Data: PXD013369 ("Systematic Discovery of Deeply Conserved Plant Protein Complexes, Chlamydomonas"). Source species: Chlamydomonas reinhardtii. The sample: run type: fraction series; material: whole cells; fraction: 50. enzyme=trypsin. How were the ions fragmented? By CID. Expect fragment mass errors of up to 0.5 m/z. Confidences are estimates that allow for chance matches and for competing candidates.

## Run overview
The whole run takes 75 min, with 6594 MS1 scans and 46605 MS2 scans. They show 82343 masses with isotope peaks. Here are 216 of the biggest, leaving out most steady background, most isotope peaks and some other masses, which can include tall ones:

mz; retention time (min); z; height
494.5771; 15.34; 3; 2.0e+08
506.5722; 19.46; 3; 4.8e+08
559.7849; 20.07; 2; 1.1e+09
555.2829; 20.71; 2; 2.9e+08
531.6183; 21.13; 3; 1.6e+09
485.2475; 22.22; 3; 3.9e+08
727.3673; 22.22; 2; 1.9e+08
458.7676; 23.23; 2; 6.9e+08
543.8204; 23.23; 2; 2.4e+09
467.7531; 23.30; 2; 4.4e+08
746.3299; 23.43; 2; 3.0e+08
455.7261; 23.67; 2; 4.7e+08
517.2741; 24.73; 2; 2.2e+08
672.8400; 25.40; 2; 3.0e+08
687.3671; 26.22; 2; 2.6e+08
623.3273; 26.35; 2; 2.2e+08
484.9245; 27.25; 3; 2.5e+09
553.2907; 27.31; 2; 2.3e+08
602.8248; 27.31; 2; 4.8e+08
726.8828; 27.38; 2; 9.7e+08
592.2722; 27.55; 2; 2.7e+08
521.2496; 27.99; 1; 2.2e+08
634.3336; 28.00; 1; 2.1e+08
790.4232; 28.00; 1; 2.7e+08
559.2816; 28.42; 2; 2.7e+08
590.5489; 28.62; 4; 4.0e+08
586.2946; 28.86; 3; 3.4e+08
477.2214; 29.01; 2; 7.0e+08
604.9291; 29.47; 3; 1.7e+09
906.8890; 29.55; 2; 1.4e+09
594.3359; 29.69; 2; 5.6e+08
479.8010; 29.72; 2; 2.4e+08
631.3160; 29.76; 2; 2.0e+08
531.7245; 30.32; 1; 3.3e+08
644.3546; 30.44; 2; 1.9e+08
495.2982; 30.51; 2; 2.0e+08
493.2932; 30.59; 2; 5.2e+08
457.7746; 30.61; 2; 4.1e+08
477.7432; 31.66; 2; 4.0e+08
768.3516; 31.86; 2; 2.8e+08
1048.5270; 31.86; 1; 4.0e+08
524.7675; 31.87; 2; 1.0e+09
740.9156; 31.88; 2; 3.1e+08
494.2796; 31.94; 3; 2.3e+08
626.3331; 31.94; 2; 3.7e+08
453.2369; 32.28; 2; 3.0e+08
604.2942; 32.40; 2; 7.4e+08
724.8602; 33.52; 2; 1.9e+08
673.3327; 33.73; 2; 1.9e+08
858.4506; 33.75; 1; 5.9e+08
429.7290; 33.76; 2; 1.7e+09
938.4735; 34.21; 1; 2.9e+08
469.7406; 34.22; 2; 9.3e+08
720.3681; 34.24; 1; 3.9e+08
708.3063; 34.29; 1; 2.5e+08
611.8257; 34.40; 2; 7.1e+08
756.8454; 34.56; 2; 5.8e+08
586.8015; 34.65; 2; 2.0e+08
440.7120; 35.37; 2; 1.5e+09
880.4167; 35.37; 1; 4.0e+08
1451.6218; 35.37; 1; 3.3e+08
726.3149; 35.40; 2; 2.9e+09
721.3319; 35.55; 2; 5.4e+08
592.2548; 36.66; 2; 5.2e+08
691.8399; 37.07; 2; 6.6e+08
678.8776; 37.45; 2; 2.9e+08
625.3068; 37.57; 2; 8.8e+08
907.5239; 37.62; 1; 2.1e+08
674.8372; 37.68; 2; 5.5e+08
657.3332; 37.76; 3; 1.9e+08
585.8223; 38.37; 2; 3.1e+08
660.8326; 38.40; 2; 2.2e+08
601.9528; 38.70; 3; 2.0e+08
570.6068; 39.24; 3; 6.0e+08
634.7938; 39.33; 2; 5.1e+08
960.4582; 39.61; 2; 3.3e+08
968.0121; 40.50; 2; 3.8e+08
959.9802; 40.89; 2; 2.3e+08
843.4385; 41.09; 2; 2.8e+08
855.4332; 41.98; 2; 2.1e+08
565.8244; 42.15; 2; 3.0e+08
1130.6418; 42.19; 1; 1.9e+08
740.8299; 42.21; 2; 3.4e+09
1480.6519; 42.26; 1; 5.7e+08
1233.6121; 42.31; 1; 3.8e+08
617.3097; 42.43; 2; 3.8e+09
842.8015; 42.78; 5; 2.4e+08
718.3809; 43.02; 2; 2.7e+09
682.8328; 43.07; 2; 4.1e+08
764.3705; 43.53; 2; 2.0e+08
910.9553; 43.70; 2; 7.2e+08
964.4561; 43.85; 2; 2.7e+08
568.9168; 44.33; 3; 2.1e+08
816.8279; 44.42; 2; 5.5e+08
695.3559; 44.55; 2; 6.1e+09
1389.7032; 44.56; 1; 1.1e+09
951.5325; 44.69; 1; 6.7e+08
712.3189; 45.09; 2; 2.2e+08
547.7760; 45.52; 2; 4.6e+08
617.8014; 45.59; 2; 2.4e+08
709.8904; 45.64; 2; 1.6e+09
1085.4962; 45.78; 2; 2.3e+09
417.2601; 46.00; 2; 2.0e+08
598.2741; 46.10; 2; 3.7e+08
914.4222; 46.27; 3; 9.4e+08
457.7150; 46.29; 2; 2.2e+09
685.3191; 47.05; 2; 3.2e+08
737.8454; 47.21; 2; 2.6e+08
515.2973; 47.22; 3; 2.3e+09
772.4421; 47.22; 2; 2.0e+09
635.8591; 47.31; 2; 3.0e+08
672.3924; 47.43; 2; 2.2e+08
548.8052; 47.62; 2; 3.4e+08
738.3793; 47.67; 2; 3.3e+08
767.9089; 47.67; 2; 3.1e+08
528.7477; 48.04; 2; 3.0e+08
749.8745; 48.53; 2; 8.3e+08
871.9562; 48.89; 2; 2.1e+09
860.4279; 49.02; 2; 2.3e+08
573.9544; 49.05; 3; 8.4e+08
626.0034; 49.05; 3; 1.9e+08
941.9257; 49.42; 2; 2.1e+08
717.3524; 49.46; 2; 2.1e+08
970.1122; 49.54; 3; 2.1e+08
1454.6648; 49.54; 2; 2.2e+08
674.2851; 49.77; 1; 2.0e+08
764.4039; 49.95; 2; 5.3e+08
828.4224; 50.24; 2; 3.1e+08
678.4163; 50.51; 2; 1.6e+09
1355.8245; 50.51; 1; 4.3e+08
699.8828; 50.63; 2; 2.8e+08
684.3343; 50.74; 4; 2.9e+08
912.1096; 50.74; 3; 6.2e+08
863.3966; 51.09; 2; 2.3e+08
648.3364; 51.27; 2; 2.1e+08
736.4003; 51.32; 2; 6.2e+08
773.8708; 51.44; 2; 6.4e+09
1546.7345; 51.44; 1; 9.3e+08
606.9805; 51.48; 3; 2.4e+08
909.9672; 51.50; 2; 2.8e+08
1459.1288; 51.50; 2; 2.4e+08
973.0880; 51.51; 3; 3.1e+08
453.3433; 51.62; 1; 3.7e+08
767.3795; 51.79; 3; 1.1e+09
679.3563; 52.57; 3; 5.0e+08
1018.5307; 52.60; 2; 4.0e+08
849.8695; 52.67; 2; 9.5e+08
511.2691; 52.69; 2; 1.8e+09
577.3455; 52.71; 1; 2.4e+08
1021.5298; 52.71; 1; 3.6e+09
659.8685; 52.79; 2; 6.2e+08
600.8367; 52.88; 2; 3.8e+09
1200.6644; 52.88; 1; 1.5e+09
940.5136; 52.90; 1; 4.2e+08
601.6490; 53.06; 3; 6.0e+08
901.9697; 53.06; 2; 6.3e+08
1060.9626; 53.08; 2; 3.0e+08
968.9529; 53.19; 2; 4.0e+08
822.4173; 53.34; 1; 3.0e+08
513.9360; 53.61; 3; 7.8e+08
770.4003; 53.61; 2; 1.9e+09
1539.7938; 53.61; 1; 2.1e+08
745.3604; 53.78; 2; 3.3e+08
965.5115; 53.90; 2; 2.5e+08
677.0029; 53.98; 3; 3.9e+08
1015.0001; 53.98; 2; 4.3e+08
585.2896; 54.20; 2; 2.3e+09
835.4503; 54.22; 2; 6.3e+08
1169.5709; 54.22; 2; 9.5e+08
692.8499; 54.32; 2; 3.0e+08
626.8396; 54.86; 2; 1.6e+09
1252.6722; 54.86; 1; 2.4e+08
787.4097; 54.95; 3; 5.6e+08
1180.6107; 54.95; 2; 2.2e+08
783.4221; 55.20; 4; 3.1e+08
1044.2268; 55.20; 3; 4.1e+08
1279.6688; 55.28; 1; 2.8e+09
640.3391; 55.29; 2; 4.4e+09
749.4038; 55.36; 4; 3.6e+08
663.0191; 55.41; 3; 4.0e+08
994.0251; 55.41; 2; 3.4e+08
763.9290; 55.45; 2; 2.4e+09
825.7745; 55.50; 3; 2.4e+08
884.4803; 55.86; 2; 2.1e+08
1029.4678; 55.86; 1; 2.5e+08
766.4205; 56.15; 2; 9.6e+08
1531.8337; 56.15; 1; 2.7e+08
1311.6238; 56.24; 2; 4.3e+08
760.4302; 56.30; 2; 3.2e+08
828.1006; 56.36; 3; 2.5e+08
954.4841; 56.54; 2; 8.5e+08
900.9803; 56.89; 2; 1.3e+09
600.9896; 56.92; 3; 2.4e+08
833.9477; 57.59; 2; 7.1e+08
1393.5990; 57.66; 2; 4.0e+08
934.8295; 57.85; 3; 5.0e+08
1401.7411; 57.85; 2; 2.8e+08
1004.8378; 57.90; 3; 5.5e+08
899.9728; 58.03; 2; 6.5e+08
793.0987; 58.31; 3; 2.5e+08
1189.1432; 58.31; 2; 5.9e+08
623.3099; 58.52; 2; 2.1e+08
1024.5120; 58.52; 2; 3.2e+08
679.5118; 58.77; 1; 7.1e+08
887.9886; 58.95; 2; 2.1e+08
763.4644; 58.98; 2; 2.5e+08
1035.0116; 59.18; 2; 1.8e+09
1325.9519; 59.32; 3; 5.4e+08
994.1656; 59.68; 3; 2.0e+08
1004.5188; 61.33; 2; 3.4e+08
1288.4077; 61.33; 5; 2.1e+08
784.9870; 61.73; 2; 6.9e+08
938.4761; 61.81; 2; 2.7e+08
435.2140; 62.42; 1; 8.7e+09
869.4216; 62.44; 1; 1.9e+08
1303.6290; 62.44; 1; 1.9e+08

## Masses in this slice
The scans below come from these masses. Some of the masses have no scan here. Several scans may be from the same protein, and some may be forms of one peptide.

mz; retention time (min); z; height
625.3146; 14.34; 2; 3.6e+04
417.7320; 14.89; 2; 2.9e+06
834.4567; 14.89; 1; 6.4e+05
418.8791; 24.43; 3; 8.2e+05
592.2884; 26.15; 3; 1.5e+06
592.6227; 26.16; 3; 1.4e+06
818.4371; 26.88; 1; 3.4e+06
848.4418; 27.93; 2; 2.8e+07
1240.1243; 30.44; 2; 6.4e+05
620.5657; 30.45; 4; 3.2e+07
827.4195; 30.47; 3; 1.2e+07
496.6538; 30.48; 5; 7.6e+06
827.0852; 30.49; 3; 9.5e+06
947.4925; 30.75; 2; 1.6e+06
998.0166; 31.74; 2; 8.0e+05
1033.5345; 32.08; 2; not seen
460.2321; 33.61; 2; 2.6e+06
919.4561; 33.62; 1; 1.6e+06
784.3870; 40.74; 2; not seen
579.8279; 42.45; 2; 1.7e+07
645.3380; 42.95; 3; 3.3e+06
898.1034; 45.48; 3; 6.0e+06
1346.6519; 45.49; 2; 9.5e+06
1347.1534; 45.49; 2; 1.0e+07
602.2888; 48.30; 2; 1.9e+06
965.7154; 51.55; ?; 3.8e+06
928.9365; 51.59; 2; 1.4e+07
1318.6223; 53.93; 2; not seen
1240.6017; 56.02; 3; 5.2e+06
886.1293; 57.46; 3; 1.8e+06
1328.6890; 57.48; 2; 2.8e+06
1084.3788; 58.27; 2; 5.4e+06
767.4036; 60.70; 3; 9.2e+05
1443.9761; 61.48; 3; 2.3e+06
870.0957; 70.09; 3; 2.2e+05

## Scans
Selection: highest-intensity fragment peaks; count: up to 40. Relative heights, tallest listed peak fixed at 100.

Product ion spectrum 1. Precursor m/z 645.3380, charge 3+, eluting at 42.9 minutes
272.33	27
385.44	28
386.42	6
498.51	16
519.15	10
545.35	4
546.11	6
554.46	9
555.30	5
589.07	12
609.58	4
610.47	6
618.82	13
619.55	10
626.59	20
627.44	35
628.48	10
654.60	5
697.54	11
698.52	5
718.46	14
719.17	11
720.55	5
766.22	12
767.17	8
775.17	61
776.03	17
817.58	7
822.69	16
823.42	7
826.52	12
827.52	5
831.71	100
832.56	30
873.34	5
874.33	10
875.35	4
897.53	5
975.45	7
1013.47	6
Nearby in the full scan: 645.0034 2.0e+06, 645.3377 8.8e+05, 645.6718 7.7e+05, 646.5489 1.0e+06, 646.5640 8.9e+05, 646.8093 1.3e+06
Peak labels: 272.33 y2 +PR, 385.44 y3 +L, 498.51 y4 +L, 626.59 y5 +Q, 697.54 y6 +A, 826.52 y7 +E, 897.53 y8 +A, 519.15 b9++, 554.46 b10++ +A, 618.82 b11++ +E, 654.60 b12++ +A, 718.46 b13++ +Q, 775.17 b14++ +L, 831.71 b15++ +L, 609.58 y5-NH3, 627.44 y11-H2O++, 766.22 b14-H2O++, 822.69 b15-H2O++, 386.42 y3 13C, 698.52 y6 13C, 827.52 y7 13C
Proposed peptide: TLVHNPENMAEAQLLPR with an M+1 precursor
Estimated probability: 0.90
Source protein: Uncharacterized protein (CHLRE_06g307750v5, A8IMR9)

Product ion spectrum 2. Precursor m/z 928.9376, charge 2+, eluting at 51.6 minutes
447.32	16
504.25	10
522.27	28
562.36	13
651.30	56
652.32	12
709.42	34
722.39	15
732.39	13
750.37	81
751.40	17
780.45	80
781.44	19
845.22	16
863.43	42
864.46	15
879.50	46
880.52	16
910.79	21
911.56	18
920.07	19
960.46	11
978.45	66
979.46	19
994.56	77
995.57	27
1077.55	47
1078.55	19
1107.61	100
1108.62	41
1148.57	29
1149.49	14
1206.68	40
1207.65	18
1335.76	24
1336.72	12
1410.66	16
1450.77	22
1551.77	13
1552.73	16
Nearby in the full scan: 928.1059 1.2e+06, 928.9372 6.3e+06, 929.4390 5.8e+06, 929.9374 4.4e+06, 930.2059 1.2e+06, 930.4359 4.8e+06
Peak labels: 447.32 y5, 562.36 y6 +D, 709.42 y7 +F, 780.45 y8 +A, 879.50 y9 +V, 994.56 y10 +D, 1107.61 y11 +L, 1206.68 y12 +V, 1335.76 y13 +E, 1450.77 y14 +D, 1551.77 y15 +T, 845.22 y16++ +H, 522.27 b5, 651.30 b6 +E, 750.37 b7 +V, 863.43 b8 +L, 978.45 b9 +D, 1077.55 b10 +V, 1148.57 b11 +A, 1410.66 b13 +FD, 1552.73 b15 +AA, 504.25 b5-H2O, 732.39 b7-H2O, 960.46 b9-H2O, 722.39 a7, 920.07 p-H2O++, 652.32 b6 13C, 751.40 b7 13C, 781.44 y8 13C, 864.46 b8 13C, 880.52 y9 13C, 979.46 b9 13C, 995.57 y10 13C, 1078.55 b10 13C, 1108.62 y11 13C, 1149.49 b11 13C, 1207.65 y12 13C, 1336.72 y13 13C
Proposed peptide: [-17.0265]-QGHTDEVLDVAFDAAGTK
Estimated probability: 0.99
Source protein: Dynein assembly factor with WD repeat domains 1 (DAW1, Q3Y8L7)

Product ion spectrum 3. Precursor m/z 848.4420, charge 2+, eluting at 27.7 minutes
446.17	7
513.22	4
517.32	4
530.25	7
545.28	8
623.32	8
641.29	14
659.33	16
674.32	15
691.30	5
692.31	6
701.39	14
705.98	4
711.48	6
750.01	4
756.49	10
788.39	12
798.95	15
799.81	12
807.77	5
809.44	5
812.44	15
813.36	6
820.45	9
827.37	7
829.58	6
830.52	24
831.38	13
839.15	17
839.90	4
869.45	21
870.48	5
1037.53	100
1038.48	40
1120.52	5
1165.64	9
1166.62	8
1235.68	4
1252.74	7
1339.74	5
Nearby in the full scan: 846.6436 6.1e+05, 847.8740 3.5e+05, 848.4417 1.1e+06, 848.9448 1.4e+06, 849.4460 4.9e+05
Peak labels: 530.25 y6, 812.44 y10, 869.45 y11 +G, 1037.53 y13 +PA, 1165.64 y14 +Q, 1339.74 y16 +SS, 705.98 y17++ +A, 659.33 b7, 827.37 b9 +PA, 1166.62 b14, 1235.68 y15-NH3, 809.44 b9-H2O, 641.29 b7-H2O or y8-NH3, 756.49 b8 or y18++, 813.36 y10 13C, 870.48 y11 13C
Proposed peptide: ALTASSQPAGPGGAGGGLAR
Estimated probability: 0.99
Source protein: Dynein assembly factor with WD repeat domains 1 (DAW1, Q3Y8L7)

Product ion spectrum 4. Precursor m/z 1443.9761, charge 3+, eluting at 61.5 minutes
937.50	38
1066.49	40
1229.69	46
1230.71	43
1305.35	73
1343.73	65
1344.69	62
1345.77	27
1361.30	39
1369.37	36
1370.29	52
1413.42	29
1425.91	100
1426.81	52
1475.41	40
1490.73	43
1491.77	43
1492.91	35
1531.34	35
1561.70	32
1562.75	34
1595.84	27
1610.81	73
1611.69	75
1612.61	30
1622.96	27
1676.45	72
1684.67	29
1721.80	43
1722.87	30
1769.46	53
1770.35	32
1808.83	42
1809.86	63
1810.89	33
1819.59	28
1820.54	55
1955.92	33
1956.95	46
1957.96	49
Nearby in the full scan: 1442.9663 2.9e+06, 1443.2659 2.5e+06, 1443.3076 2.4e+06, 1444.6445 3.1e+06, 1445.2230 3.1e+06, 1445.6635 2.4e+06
Peak labels: 937.50 y9, 1066.49 y10 +E, 1229.69 y11 +Y, 1343.73 y12 +N, 1490.73 y13 +F, 1561.70 y14 +A, 1721.80 y15 +C[+57.0215], 1808.83 y16 +S, 1955.92 y17 +F, 1369.37 y24++, 1425.91 y25++ +L, 1475.41 y26++ +V, 1595.84 y28++ +LQ, 1819.59 y32++, 1956.95 y34++ +C[+57.0215]D, 1622.96 b27-NH3++, 1230.71 y11 13C, 1344.69 y12 13C, 1491.77 y13 13C, 1722.87 y15 13C
Proposed peptide: LWDC[+57.0215]DTGEC[+57.0215]LQVLEGHTDEIFSC[+57.0215]AFNYEGDFIITGSK with an M+3 precursor
Estimated probability: 0.85
Source protein: Dynein assembly factor with WD repeat domains 1 (DAW1, Q3Y8L7)

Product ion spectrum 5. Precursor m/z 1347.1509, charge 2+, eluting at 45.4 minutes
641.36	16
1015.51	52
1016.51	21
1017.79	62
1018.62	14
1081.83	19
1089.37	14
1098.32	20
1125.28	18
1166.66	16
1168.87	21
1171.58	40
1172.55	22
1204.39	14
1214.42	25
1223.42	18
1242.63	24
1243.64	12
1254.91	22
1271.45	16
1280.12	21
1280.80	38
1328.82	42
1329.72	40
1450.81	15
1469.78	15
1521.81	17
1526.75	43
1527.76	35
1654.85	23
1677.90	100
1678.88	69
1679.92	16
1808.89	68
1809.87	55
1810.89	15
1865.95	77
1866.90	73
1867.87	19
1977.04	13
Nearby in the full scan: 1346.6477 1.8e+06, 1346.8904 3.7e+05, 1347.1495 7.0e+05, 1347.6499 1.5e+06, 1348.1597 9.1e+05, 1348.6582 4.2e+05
Peak labels: 1015.51 y9, 1171.58 y10 +R, 1242.63 y11 +A, 1469.78 y14 +GGL, 1526.75 y15 +G, 1654.85 y17 +GA, 1808.89 y19 +PG, 1865.95 y20 +G, 1017.79 y22++ +PA, 1081.83 y23++ +Q, 1125.28 y24++ +S, 1168.87 y25++ +S, 1204.39 y26++ +A, 1254.91 y27++ +T, 1166.66 b14, 1280.80 b16 +GG, 1450.81 b18 +GL, 1521.81 b19 +A, 1677.90 b20 +R, 1977.04 b23 +PTT, 1098.32 b25++ +AF, 1280.12 b28++ +SYN, 641.36 b7-H2O, 1016.51 y9 13C, 1172.55 y10 13C, 1243.64 y11 13C, 1527.76 y15 13C, 1678.88 b20 13C, 1809.87 y19 13C, 1866.90 y20 13C
Proposed peptide: ALTASSQPAGPGGAGGGLARPTTAFSYND with an M+1 precursor
Estimated probability: 0.99
Source protein: Dynein assembly factor with WD repeat domains 1 (DAW1, Q3Y8L7)

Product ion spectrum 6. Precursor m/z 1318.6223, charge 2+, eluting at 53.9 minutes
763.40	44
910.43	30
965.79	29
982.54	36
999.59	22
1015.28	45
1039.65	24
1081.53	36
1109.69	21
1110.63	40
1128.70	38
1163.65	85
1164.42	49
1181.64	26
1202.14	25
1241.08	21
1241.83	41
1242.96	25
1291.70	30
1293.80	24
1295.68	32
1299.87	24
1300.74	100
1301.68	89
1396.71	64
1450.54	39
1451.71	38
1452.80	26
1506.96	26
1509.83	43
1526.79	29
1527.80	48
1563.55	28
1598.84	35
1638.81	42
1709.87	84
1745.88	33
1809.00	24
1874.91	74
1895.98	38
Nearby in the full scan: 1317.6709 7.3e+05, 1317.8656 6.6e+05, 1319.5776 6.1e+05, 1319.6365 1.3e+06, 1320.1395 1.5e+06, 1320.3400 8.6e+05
Peak labels: 982.54 y9, 1081.53 y10 +V, 1293.80 y12 +LV, 1241.83 b12, 1526.79 a15, 1242.96 b12 13C
Proposed peptide: GEVSSTQFNYAGTLVVSGSIDC[+57.0215]TSR with an M+1 precursor
Estimated probability: 0.55
Source protein: Dynein assembly factor with WD repeat domains 1 (DAW1, Q3Y8L7), if the peptide is right

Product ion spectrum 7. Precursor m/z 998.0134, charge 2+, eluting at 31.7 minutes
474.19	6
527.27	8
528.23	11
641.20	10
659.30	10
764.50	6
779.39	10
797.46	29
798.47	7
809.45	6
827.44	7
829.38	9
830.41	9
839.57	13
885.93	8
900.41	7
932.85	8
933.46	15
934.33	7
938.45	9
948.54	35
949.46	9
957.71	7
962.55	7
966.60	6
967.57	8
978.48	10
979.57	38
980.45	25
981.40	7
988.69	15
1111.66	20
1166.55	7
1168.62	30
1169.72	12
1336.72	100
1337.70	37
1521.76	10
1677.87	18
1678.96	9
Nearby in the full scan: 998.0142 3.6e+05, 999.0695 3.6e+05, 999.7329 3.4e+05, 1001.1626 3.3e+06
Compared with scan 3, this peptide measures about 299.14 Da heavier. The peaks in common include scan 3's b7, b9 and b14. Moved by the same mass: scan 3's y6 to 829.38 (y9 here), y10 to 1111.66 (y13 here), y11 to 1168.62 (y14 here), y13 to 1336.72 (y16 here).
Peak labels: 474.19 y4, 829.38 y9, 900.41 y10 +A, 957.71 y11 +G, 1111.66 y13 +PG, 1168.62 y14 +G, 1336.72 y16 +PA, 962.55 y22++, 659.30 b7, 827.44 b9 +PA, 1166.55 b14, 1521.76 b19, 1677.87 b20 +R, 839.57 b20++, 938.45 b22++ +PT, 527.27 y5-H2O, 528.23 y5-NH3, 641.20 b7-H2O, 809.45 b9-H2O, 1169.72 y14 13C, 1678.96 b20 13C
Proposed peptide: ALTASSQPAGPGGAGGGLARPTT
Estimated probability: 0.99
Source protein: Dynein assembly factor with WD repeat domains 1 (DAW1, Q3Y8L7)

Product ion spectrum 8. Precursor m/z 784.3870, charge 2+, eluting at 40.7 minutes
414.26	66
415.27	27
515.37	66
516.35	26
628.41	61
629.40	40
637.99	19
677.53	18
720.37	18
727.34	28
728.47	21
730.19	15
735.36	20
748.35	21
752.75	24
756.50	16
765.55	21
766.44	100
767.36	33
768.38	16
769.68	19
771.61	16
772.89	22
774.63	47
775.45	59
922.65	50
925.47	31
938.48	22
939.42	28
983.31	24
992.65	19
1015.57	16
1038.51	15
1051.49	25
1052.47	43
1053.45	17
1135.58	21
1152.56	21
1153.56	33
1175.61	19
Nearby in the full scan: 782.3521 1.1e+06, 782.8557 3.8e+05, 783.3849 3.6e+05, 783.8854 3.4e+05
Peak labels: 414.26 y4, 515.37 y5 +T, 628.41 y6 +L, 727.34 y7 +V, 938.48 b8, 1051.49 b9 +L, 1152.56 b10 +T, 774.63 p-H2O++, 516.35 y5 13C
Proposed peptide: YEVC[+57.0215]TDAVLTPAAR with an M+2 precursor
Estimated probability: 0.80
Source protein: tRNA (guanine-N(7)-)-methyltransferase non-catalytic subunit (CHLRE_08g374800v5, A0A2K3DHL4), if the peptide is right

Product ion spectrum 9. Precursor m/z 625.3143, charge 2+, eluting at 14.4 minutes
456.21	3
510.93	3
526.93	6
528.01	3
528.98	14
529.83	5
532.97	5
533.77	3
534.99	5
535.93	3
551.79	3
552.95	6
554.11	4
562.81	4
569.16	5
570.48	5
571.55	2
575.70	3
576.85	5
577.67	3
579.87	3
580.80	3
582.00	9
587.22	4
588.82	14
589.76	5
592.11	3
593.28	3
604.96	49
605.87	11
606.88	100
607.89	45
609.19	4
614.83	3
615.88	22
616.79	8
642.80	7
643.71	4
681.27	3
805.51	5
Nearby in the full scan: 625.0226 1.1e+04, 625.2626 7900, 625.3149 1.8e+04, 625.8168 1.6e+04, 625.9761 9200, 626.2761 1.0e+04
Peak labels: 456.21 y4, 569.16 y5 +L, 582.00 b5, 681.27 b6 +V, 615.88 p-H2O++
Proposed peptide: GQC[+57.0215]VHVLSGHR
Estimated probability: 0.98
Source protein: Dynein assembly factor with WD repeat domains 1 (DAW1, Q3Y8L7)

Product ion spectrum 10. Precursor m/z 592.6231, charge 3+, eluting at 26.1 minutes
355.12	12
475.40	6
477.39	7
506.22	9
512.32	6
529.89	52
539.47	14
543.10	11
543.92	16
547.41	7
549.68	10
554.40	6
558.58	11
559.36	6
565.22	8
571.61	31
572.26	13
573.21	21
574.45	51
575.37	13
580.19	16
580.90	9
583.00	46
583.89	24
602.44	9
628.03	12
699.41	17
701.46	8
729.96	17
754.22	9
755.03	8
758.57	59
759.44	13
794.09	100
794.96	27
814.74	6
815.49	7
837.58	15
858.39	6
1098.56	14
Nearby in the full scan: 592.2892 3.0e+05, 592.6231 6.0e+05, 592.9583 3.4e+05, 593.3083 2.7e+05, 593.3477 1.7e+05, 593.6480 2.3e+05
Peak labels: 628.03 y12++, 701.46 y13++ +F, 729.96 y14++ +G, 758.57 y15++ +G, 506.22 y15+++, 794.09 y16++ +A, 529.89 y16+++, 837.58 y17++ +S, 814.74 b17++, 543.92 b17+++, 547.41 b12-H2O++, 583.00 b13-H2O++, 580.19 a7
Proposed peptide: TSAGGFSHAGTHALFADK with an M+1 precursor
Estimated probability: 0.90
Source protein: tRNA (guanine-N(7)-)-methyltransferase non-catalytic subunit (CHLRE_08g374800v5, A0A2K3DHL4)

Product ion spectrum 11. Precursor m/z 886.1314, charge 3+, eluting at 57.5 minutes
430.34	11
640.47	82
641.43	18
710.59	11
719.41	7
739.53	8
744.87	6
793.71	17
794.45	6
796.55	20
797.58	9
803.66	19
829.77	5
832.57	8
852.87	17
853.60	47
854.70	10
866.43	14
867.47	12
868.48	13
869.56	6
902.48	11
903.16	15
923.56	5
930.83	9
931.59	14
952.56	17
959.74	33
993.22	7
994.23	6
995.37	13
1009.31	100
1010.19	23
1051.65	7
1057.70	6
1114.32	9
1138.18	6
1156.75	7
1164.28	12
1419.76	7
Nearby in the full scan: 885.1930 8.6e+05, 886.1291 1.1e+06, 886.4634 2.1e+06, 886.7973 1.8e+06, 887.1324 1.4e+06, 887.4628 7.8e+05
Peak labels: 430.34 y4, 640.47 y6 +PL, 739.53 y7 +V, 796.55 y8 +G, 853.60 y9 +G, 952.56 y10 +V, 1051.65 y11 +V, 719.41 b6, 866.43 b7 +F, 923.56 b8 +G, 1419.76 b13, 710.59 b13++, 803.66 b14++ +W, 852.87 b15++ +V, 902.48 b16++ +V, 959.74 b18++ +GG, 1009.31 b19++ +V, 1057.70 b20++ +P, 1114.32 b21++ +L, 794.45 b14-H2O++, 641.43 y6 13C, 797.58 y8 13C, 854.70 y9 13C
Proposed peptide: YPC[+57.0215]QVAFGPTGQLWVVGGVPLPSAR
Estimated probability: 0.90
Source protein: tRNA (guanine-N(7)-)-methyltransferase non-catalytic subunit (CHLRE_08g374800v5, A0A2K3DHL4)

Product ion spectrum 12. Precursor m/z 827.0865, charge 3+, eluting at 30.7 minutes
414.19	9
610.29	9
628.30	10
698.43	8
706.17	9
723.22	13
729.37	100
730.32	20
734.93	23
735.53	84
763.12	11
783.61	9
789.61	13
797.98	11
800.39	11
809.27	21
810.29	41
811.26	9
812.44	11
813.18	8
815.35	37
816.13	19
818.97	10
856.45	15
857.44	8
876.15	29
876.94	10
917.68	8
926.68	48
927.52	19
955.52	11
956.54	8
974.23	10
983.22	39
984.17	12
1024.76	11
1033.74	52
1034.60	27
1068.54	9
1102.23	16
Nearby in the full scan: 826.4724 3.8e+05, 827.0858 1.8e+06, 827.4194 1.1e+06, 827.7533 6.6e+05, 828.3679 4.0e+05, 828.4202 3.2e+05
Peak labels: 856.45 y8, 955.52 y9 +V, 1068.54 y10 +L, 797.98 y14++, 876.15 y16++ +GV, 926.68 y17++ +T, 983.22 y18++ +L, 1033.74 y19++ +T, 1102.23 y20++ +H, 735.53 y20+++, 414.19 b3 +LYH, 628.30 b5 +TL, 729.37 b6 +T, 763.12 b13++, 812.44 b14++ +V, 917.68 y17-H2O++, 610.29 b5-H2O, 974.23 b17++ or y18-H2O++, 730.32 b6 13C, 857.44 y8 13C, 956.54 y9 13C
Proposed peptide: LYHTLTGVC[+57.0215]QHTLVGHEGEISK
Estimated probability: 0.90
Source protein: Dynein assembly factor with WD repeat domains 1 (DAW1, Q3Y8L7)

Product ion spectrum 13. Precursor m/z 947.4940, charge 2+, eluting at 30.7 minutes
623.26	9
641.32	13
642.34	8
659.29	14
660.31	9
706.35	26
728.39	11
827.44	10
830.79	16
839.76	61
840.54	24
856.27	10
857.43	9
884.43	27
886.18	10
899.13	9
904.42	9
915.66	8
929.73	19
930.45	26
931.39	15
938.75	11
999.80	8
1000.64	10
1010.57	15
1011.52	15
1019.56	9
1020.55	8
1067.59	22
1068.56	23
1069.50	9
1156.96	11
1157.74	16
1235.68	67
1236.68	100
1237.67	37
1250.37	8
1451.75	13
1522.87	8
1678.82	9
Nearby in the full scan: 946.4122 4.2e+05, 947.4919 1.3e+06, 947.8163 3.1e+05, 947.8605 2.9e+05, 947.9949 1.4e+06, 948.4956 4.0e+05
Against scan 7, the neutral mass is about 101.04 Da lighter. Recurring here: that scan's b7, b9 and b20++. Shifted by that mass: that scan's y9 to 728.39 (y8 here), y13 to 1010.57 (y12 here), y14 to 1067.59 (y13 here), y16 to 1235.68 (y15 here).
Peak labels: 728.39 y8, 1010.57 y12, 1067.59 y13 +G, 1235.68 y15 +PA, 659.29 b7, 827.44 b9 +PA, 884.43 b10 +G, 839.76 b20++, 641.32 b7-H2O, 938.75 p-H2O++
Proposed peptide: ALTASSQPAGPGGAGGGLARPT
Estimated probability: 0.90
Source protein: Dynein assembly factor with WD repeat domains 1 (DAW1, Q3Y8L7)

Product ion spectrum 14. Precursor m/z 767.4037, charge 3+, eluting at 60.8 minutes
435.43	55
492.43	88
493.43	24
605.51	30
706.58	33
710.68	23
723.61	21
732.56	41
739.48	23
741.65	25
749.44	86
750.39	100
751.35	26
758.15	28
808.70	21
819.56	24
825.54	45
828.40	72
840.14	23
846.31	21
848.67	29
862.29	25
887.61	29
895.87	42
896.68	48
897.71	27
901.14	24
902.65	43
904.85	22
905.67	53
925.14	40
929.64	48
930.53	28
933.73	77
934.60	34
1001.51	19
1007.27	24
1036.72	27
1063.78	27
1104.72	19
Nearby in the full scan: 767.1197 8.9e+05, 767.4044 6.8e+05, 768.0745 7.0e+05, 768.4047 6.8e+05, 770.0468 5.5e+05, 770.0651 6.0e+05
Peak labels: 435.43 y3 +FIR, 492.43 y4 +G, 605.51 y5 +L, 706.58 y6 +T, 819.56 y7 +L, 1104.72 y10 +GVE, 741.65 b14++, 848.67 b16++ +LT, 933.73 b18++ +LG, 1007.27 b19++ +F, 1063.78 b20++ +I, 732.56 b14-H2O++, 493.43 y4 13C
Proposed peptide: EHDSMTPVVTVGVELTLGFIR
Estimated probability: 0.90
Source protein: Uncharacterized protein (CHLRE_06g307750v5, A8IMR9)

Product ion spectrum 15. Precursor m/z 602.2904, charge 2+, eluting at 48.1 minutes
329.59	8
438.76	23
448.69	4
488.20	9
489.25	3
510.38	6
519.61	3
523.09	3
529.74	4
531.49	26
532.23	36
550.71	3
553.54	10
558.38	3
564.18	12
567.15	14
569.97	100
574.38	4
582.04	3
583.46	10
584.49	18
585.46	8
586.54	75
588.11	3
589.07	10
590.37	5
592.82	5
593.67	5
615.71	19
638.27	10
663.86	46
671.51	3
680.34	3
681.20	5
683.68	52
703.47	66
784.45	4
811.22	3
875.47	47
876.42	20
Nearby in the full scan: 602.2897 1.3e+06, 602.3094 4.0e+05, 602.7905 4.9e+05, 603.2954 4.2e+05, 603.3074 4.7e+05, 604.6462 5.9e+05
Peak labels: 519.61 y4, 875.47 y7 +PC[+57.0215]V, 531.49 y8++ +W, 567.15 y9++ +A, 329.59 b3 +AAW, 586.54 b5 +PC[+57.0215], 876.42 y7 13C
Proposed peptide: AAWPC[+57.0215]VASWR
Estimated probability: 0.95
Source protein: tRNA (guanine-N(7)-)-methyltransferase non-catalytic subunit (CHLRE_08g374800v5, A0A2K3DHL4)

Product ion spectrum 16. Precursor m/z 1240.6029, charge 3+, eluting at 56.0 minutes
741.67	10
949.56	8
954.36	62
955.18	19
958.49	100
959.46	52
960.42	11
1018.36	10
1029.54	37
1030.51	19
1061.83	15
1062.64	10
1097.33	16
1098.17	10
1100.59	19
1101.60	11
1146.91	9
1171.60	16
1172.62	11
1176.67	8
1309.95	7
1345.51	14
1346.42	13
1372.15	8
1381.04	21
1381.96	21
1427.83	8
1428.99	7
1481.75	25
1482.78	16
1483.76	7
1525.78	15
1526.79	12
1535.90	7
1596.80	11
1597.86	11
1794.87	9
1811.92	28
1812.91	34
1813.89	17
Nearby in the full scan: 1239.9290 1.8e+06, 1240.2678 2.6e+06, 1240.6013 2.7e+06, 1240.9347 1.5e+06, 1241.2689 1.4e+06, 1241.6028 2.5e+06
Peak labels: 958.49 y10, 1029.54 y11 +A, 1100.59 y12 +A, 1171.60 y13 +A, 1481.75 y17, 741.67 y17++, 954.36 y21++, 1018.36 y22++ +Q, 1061.83 y23++ +S, 1097.33 y24++ +A, 1146.91 y25++ +V, 1427.83 y30++, 1176.67 b11, 1525.78 b14 +SYV, 1596.80 b15 +A, 1811.92 b17 +SQ, 1309.95 b26++, 1345.51 b27++ +A, 1381.04 b28++ +A, 1794.87 b17-NH3, 959.46 y10 13C, 1030.51 y11 13C, 1101.60 y12 13C, 1172.62 y13 13C, 1482.78 y17 13C, 1526.79 b14 13C, 1597.86 b15 13C, 1812.91 b17 13C
Proposed peptide: LWDYASGAQLASYVASQPISQPAAAAAAPGGAEGAEDR with an M+2 precursor
Estimated probability: 0.65
Not ruled out: LWDYASGAQLASYVASQPISQ[+0.9840]PAAAAAAPGGAEGAEDR with an M+1 precursor 0.15; LWDYASGAQLASYVASQ[+0.9840]PISQPAAAAAAPGGAEGAEDR with an M+1 precursor 0.05
Source protein: tRNA (guanine-N(7)-)-methyltransferase non-catalytic subunit (CHLRE_08g374800v5, A0A2K3DHL4)

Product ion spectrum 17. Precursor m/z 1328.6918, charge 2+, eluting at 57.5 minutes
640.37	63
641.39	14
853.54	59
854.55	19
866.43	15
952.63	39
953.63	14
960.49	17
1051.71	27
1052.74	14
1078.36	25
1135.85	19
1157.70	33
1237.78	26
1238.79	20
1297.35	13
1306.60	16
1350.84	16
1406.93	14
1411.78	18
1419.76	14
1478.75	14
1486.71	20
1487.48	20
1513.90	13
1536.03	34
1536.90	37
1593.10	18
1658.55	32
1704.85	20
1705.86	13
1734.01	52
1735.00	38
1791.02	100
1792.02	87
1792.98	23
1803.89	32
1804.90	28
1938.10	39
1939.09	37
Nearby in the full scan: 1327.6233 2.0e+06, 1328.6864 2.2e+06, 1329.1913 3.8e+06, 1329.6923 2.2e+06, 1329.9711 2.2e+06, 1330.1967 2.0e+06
Same neutral mass as scan 11, at another charge and at about the same time. Shared peaks include scan 11's b7, b13, y6, y9, y10 and y11.
Peak labels: 640.37 y6, 853.54 y9 +GGV, 952.63 y10 +V, 1051.71 y11 +V, 1237.78 y12 +W, 1350.84 y13 +L, 1478.75 y14 +Q, 1536.03 y15 +G, 1734.01 y17 +PT, 1791.02 y18 +G, 1938.10 y19 +F, 866.43 b7, 1306.60 b12, 1419.76 b13 +L, 1704.85 b15 +WV, 1803.89 b16 +V, 641.39 y6 13C, 854.55 y9 13C, 953.63 y10 13C, 1052.74 y11 13C, 1238.79 y12 13C, 1536.90 y15 13C, 1705.86 b15 13C, 1735.00 y17 13C, 1792.02 y18 13C, 1804.90 b16 13C, 1939.09 y19 13C
Proposed peptide: YPC[+57.0215]QVAFGPTGQLWVVGGVPLPSAR
Estimated probability: 0.90
Source protein: tRNA (guanine-N(7)-)-methyltransferase non-catalytic subunit (CHLRE_08g374800v5, A0A2K3DHL4)

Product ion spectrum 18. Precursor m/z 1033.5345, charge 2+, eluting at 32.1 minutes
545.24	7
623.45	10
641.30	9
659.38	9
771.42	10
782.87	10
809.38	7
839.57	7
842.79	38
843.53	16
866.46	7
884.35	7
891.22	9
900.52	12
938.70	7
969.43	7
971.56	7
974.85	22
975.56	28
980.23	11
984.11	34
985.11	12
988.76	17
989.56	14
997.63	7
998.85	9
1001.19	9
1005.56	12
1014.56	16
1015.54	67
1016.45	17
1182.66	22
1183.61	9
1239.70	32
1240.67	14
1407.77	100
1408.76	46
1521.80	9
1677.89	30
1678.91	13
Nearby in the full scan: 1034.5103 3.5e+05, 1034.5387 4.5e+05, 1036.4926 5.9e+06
Compared with scan 7, this peptide measures about 71.04 Da heavier. The peaks in common include that scan's b7, b19, b20, b20++ and b22++. Shifted by that mass: scan 7's y4 to 545.24 (y5 here), y9 to 900.52 (y10 here), y10 to 971.56 (y11 here), y13 to 1182.66 (y14 here), y14 to 1239.70 (y15 here).
Peak labels: 545.24 y5, 843.53 y9, 900.52 y10 +G, 971.56 y11 +A, 1182.66 y14 +PGG, 1239.70 y15 +G, 1407.77 y17 +PA, 891.22 y21++, 659.38 b7, 884.35 b10 +PAG, 1521.80 b19, 1677.89 b20 +R, 839.57 b20++, 938.70 b22++ +PT, 641.30 b7-H2O, 809.38 b9-H2O, 866.46 b10-H2O, 1183.61 y14 13C, 1240.67 y15 13C, 1408.76 y17 13C, 1678.91 b20 13C
Proposed peptide: ALTASSQPAGPGGAGGGLARPTTA
Estimated probability: 0.99
Source protein: Dynein assembly factor with WD repeat domains 1 (DAW1, Q3Y8L7)

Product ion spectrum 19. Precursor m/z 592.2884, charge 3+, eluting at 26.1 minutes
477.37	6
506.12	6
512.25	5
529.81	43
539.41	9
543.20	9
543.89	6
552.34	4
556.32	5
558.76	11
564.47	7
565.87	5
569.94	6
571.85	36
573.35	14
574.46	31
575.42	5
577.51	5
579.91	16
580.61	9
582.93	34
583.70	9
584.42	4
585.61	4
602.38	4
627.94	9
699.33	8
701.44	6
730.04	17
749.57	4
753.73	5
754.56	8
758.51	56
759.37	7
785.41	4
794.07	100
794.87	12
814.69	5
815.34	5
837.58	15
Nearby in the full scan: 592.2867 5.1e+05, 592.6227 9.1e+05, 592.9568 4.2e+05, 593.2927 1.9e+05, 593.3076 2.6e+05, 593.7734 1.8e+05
Peak labels: 584.42 y11++, 627.94 y12++ +S, 701.44 y13++ +F, 730.04 y14++ +G, 758.51 y15++ +G, 794.07 y16++ +A, 529.81 y16+++, 837.58 y17++ +S, 558.76 y17+++, 556.32 b12++, 582.93 b13-H2O++
Proposed peptide: TSAGGFSHAGTHALFADK
Estimated probability: 0.99
Source protein: tRNA (guanine-N(7)-)-methyltransferase non-catalytic subunit (CHLRE_08g374800v5, A0A2K3DHL4)

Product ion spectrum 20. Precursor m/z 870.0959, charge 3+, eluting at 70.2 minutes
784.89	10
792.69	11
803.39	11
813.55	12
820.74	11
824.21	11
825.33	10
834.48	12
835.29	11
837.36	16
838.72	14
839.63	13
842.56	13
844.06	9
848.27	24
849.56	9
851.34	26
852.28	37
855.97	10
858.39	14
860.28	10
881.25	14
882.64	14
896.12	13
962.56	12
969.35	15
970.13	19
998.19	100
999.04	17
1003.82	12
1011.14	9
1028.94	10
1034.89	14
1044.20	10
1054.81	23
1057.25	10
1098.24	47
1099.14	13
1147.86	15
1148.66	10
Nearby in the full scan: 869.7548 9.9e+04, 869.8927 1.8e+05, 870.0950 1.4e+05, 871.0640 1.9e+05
Peak labels: 896.12 y17++, 969.35 y18++ +F, 998.19 y19++ +G, 1054.81 y20++ +L, 1098.24 y21++ +S, 1147.86 y22++ +V
Proposed peptide: AEIVSLGFNTGGDLIVTGSFDHDSR with an M+1 precursor
Estimated probability: 0.90
Source protein: Dynein assembly factor with WD repeat domains 1 (DAW1, Q3Y8L7)

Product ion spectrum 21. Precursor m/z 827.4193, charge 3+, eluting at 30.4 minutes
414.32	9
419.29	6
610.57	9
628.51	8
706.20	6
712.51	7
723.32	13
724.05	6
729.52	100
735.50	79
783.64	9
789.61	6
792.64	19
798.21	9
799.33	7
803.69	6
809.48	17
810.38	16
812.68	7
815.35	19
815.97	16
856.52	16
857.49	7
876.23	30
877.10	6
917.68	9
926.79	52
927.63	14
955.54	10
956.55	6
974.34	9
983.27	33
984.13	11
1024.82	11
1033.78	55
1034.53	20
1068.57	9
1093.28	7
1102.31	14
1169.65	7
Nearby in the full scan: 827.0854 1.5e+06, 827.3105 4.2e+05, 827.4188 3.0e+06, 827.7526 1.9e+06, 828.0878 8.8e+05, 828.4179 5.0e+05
Peak labels: 856.52 y8, 955.54 y9 +V, 1068.57 y10 +L, 1169.65 y11 +T, 798.21 y14++ +C[+57.0215]QH, 876.23 y16++ +GV, 926.79 y17++ +T, 983.27 y18++ +L, 1033.78 y19++ +T, 1102.31 y20++ +H, 735.50 y20+++, 414.32 b3 +LYH, 628.51 b5 +TL, 729.52 b6 +T, 812.68 b14++, 917.68 y17-H2O++, 1024.82 y19-H2O++, 1093.28 y20-H2O++, 803.69 b14-H2O++, 974.34 b17++ or y18-H2O++, 857.49 y8 13C, 956.55 y9 13C
Proposed peptide: LYHTLTGVC[+57.0215]QHTLVGHEGEISK with an M+1 precursor
Estimated probability: 0.99
Source protein: Dynein assembly factor with WD repeat domains 1 (DAW1, Q3Y8L7)

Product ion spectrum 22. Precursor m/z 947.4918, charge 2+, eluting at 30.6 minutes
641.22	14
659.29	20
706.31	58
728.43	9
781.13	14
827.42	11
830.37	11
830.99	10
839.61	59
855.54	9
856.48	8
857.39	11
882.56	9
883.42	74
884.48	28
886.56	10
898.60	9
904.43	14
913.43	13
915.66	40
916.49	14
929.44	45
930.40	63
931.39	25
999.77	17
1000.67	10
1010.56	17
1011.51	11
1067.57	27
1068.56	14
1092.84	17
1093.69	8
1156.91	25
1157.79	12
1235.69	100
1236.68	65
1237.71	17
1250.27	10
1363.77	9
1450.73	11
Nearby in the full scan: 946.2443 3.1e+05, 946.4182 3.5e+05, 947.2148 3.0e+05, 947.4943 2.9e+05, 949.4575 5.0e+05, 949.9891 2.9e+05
The same precursor as scan 13 and at about the same time. Shared peaks include scan 13's b7, b9, b10, b20++, y8, y12, y13 and y15.
Peak labels: 728.43 y8, 913.43 y11 +GGA, 1010.56 y12 +P, 1067.57 y13 +G, 1235.69 y15 +PA, 1363.77 y16 +Q, 855.54 y20++, 659.29 b7, 827.42 b9 +PA, 884.48 b10 +G, 839.61 b20++, 856.48 y10 or a10, 1450.73 y17 or b18, 1011.51 y12 13C, 1068.56 y13 13C, 1236.68 y15 13C
Proposed peptide: ALTASSQPAGPGGAGGGLARPT
Estimated probability: 0.90
Source protein: Dynein assembly factor with WD repeat domains 1 (DAW1, Q3Y8L7)

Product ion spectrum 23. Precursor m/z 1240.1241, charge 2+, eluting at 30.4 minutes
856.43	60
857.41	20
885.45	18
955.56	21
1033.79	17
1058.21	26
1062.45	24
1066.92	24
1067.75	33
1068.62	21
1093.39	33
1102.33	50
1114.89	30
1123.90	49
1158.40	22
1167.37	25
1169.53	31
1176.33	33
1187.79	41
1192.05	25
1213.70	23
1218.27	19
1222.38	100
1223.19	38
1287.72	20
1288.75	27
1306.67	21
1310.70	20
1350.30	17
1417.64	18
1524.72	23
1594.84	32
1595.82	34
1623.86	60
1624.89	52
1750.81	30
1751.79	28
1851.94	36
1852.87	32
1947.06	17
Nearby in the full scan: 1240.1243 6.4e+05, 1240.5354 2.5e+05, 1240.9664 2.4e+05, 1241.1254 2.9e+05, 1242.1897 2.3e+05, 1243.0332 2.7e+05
Same neutral mass as scan 12, at another charge and at about the same time. Recurring here: scan 12's y8, y9, y10, y19++ and y20++.
Peak labels: 856.43 y8, 955.56 y9 +V, 1068.62 y10 +L, 1169.53 y11 +T, 1306.67 y12 +H, 1594.84 y14 +C[+57.0215]Q, 1750.81 y16 +GV, 1851.94 y17 +T, 1033.79 y19++ +TL, 1102.33 y20++ +H, 885.45 b8, 1310.70 b11 +C[+57.0215]QH, 1524.72 b13 +TL, 1623.86 b14 +V, 1947.06 b17 +GHE, 1167.37 b21++, 1288.75 y12-H2O, 1417.64 y13-NH3, 857.41 y8 13C, 1595.82 y14 13C, 1624.89 b14 13C, 1751.79 y16 13C, 1852.87 y17 13C
Proposed peptide: LYHTLTGVC[+57.0215]QHTLVGHEGEISK
Estimated probability: 0.99
Source protein: Dynein assembly factor with WD repeat domains 1 (DAW1, Q3Y8L7)

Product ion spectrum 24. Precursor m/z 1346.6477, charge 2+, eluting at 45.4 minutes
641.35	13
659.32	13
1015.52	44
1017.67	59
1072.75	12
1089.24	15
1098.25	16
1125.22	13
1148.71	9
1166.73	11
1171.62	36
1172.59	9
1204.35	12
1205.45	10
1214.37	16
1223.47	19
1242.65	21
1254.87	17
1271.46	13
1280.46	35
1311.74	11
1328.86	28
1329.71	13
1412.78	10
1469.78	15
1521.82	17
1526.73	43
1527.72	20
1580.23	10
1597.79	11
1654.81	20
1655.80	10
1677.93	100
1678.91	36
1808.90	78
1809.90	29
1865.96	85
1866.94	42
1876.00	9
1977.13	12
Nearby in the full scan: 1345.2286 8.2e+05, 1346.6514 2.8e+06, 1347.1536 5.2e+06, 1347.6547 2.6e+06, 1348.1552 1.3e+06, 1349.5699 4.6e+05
Compared with scan 18, the neutral mass is about 626.23 Da heavier. The peaks in common include scan 18's b7, b19 and b20. Moved by the same mass: that scan's y5 to 1171.62 (y10 here), y9 to 1469.78 (y14 here), y10 to 1526.73 (y15 here), y11 to 1597.79 (y16 here), y14 to 1808.90 (y19 here).
Peak labels: 1015.52 y9, 1171.62 y10 +R, 1242.65 y11 +A, 1412.78 y13 +GL, 1469.78 y14 +G, 1526.73 y15 +G, 1597.79 y16 +A, 1654.81 y17 +G, 1808.90 y19 +PG, 1865.96 y20 +G, 1017.67 y22++ +PA, 1125.22 y24++ +SQ, 1204.35 y26++ +AS, 1254.87 y27++ +T, 659.32 b7, 1166.73 b14, 1521.82 b19, 1677.93 b20 +R, 1876.00 b22 +PT, 1977.13 b23 +T, 1098.25 b25++ +AF, 1280.46 b28++ +SYN, 1072.75 y23-H2O++, 641.35 b7-H2O, 1148.71 b14-H2O, 1172.59 y10 13C, 1527.72 y15 13C, 1655.80 y17 13C, 1678.91 b20 13C, 1809.90 y19 13C, 1866.94 y20 13C
Proposed peptide: ALTASSQPAGPGGAGGGLARPTTAFSYND
Estimated probability: 0.99
Source protein: Dynein assembly factor with WD repeat domains 1 (DAW1, Q3Y8L7)

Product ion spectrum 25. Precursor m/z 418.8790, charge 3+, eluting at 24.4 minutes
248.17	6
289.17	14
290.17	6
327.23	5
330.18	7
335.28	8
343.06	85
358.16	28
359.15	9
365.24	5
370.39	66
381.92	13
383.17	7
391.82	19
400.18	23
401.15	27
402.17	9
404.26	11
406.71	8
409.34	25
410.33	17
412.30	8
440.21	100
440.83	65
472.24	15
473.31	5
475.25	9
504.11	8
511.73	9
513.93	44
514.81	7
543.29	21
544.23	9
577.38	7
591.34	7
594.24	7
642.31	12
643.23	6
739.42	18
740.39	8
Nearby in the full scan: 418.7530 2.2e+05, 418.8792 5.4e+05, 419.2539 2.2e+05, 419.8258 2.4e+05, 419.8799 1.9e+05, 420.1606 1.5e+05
Peak labels: no ion series assigned
Proposed peptide: no peptide assigned

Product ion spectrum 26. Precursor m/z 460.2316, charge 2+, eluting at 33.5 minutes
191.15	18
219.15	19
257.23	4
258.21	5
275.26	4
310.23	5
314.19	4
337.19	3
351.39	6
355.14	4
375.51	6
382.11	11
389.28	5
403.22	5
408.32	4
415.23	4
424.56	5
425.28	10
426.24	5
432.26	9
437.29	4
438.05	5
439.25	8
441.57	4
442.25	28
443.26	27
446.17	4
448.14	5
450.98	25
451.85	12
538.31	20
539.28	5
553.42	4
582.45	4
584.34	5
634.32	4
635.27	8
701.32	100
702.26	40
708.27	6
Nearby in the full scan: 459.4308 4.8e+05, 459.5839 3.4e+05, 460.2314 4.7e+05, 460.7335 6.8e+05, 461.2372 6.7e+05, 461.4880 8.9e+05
Peak labels: 310.23 y2 +YK, 439.25 y3 +E, 538.31 y4 +V, 701.32 y5 +Y, 219.15 b2 +AF, 382.11 b3 +Y, 191.15 a2, 539.28 y4 13C, 702.26 y5 13C
Proposed peptide: AFYVEYK
Estimated probability: 0.99
Source protein: Uncharacterized protein (CHLRE_06g307750v5, A8IMR9)

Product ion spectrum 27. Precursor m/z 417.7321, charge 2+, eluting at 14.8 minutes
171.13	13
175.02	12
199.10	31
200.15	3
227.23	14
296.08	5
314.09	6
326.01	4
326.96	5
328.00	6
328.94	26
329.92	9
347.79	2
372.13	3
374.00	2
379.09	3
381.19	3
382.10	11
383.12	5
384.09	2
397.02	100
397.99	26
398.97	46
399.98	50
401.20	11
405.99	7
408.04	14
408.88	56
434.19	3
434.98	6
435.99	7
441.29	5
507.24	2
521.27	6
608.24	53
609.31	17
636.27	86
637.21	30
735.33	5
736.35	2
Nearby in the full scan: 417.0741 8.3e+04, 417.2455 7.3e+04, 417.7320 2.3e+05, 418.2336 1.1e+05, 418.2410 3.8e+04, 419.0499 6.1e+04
Peak labels: 435.99 y4, 507.24 y5 +A, 608.24 y6 +T, 227.23 b2 +LI, 328.00 b3 +T, 398.97 b4 +A, 381.19 b4-H2O, 199.10 a2, 408.88 p-H2O++, 609.31 y6 13C
Proposed peptide: LITASSDK
Estimated probability: 0.90
Source protein: Dynein assembly factor with WD repeat domains 1 (DAW1, Q3Y8L7)

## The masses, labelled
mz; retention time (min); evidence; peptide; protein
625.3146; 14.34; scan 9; GQC[+57.0215]VHVLSGHR; DAW1
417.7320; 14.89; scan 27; LITASSDK; DAW1
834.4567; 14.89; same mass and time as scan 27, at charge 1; LITASSDK; DAW1
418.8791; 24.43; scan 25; unknown; -
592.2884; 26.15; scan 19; TSAGGFSHAGTHALFADK; tRNA (guanine-N(7)-)-methyltransferase non-catalytic subunit (A0A2K3DHL4)
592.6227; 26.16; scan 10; TSAGGFSHAGTHALFADK with an M+1 precursor; tRNA (guanine-N(7)-)-methyltransferase non-catalytic subunit (A0A2K3DHL4)
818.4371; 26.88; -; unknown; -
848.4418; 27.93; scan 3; ALTASSQPAGPGGAGGGLAR; DAW1
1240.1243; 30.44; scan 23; LYHTLTGVC[+57.0215]QHTLVGHEGEISK; DAW1
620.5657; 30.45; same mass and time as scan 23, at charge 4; LYHTLTGVC[+57.0215]QHTLVGHEGEISK; DAW1
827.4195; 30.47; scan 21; LYHTLTGVC[+57.0215]QHTLVGHEGEISK with an M+1 precursor; DAW1
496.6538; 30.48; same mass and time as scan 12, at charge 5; LYHTLTGVC[+57.0215]QHTLVGHEGEISK; DAW1
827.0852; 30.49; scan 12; LYHTLTGVC[+57.0215]QHTLVGHEGEISK; DAW1
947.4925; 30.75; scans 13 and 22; ALTASSQPAGPGGAGGGLARPT; DAW1
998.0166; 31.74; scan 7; ALTASSQPAGPGGAGGGLARPTT; DAW1
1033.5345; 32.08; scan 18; ALTASSQPAGPGGAGGGLARPTTA; DAW1
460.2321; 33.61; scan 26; AFYVEYK; Uncharacterized protein (A8IMR9)
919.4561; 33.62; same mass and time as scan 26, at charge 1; AFYVEYK; Uncharacterized protein (A8IMR9)
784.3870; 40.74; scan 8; YEVC[+57.0215]TDAVLTPAAR with an M+2 precursor (uncertain); tRNA (guanine-N(7)-)-methyltransferase non-catalytic subunit (A0A2K3DHL4), if the peptide is right
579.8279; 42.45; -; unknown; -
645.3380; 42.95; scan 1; TLVHNPENMAEAQLLPR with an M+1 precursor; Uncharacterized protein (A8IMR9)
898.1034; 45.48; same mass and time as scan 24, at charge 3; ALTASSQPAGPGGAGGGLARPTTAFSYND; DAW1
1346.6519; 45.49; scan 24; ALTASSQPAGPGGAGGGLARPTTAFSYND; DAW1
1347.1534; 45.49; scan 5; ALTASSQPAGPGGAGGGLARPTTAFSYND with an M+1 precursor; DAW1
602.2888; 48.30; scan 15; AAWPC[+57.0215]VASWR; tRNA (guanine-N(7)-)-methyltransferase non-catalytic subunit (A0A2K3DHL4)
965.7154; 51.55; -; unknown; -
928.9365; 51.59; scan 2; [-17.0265]-QGHTDEVLDVAFDAAGTK; DAW1
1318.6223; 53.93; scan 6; GEVSSTQFNYAGTLVVSGSIDC[+57.0215]TSR with an M+1 precursor (uncertain); DAW1, if the peptide is right
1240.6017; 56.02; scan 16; LWDYASGAQLASYVASQPISQPAAAAAAPGGAEGAEDR with an M+2 precursor (uncertain); tRNA (guanine-N(7)-)-methyltransferase non-catalytic subunit (A0A2K3DHL4)
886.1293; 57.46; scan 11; YPC[+57.0215]QVAFGPTGQLWVVGGVPLPSAR; tRNA (guanine-N(7)-)-methyltransferase non-catalytic subunit (A0A2K3DHL4)
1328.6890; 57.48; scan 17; YPC[+57.0215]QVAFGPTGQLWVVGGVPLPSAR; tRNA (guanine-N(7)-)-methyltransferase non-catalytic subunit (A0A2K3DHL4)
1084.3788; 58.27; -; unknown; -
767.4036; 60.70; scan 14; EHDSMTPVVTVGVELTLGFIR; Uncharacterized protein (A8IMR9)
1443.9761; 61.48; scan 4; LWDC[+57.0215]DTGEC[+57.0215]LQVLEGHTDEIFSC[+57.0215]AFNYEGDFIITGSK with an M+3 precursor; DAW1
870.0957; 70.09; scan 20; AEIVSLGFNTGGDLIVTGSFDHDSR with an M+1 precursor; DAW1

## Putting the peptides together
- Scans 1, 14 and 26: 3 peptides of Uncharacterized protein (CHLRE_06g307750v5, A8IMR9). These scans cover residues 52-72, 252-268 and 278-284 of its 323 residues.
- Scans 2, 3, 4, 5, 7, 9, 12, 13, 18, 20, 21, 22, 23, 24 and 27: 11 peptides of Dynein assembly factor with WD repeat domains 1 (DAW1, Q3Y8L7). These scans cover residues 222-246, 253-263, 302-319, 331-352, 362-369, 373-409 and 418-446 of its 446 residues. Scan 6 may belong here too.
- Scans 10, 11, 15, 16, 17 and 19: 4 peptides of tRNA (guanine-N(7)-)-methyltransferase non-catalytic subunit (CHLRE_08g374800v5, A0A2K3DHL4). These scans cover residues 179-188, 193-210, 354-391 and 492-516 of its 622 residues. Scan 8 may belong here too.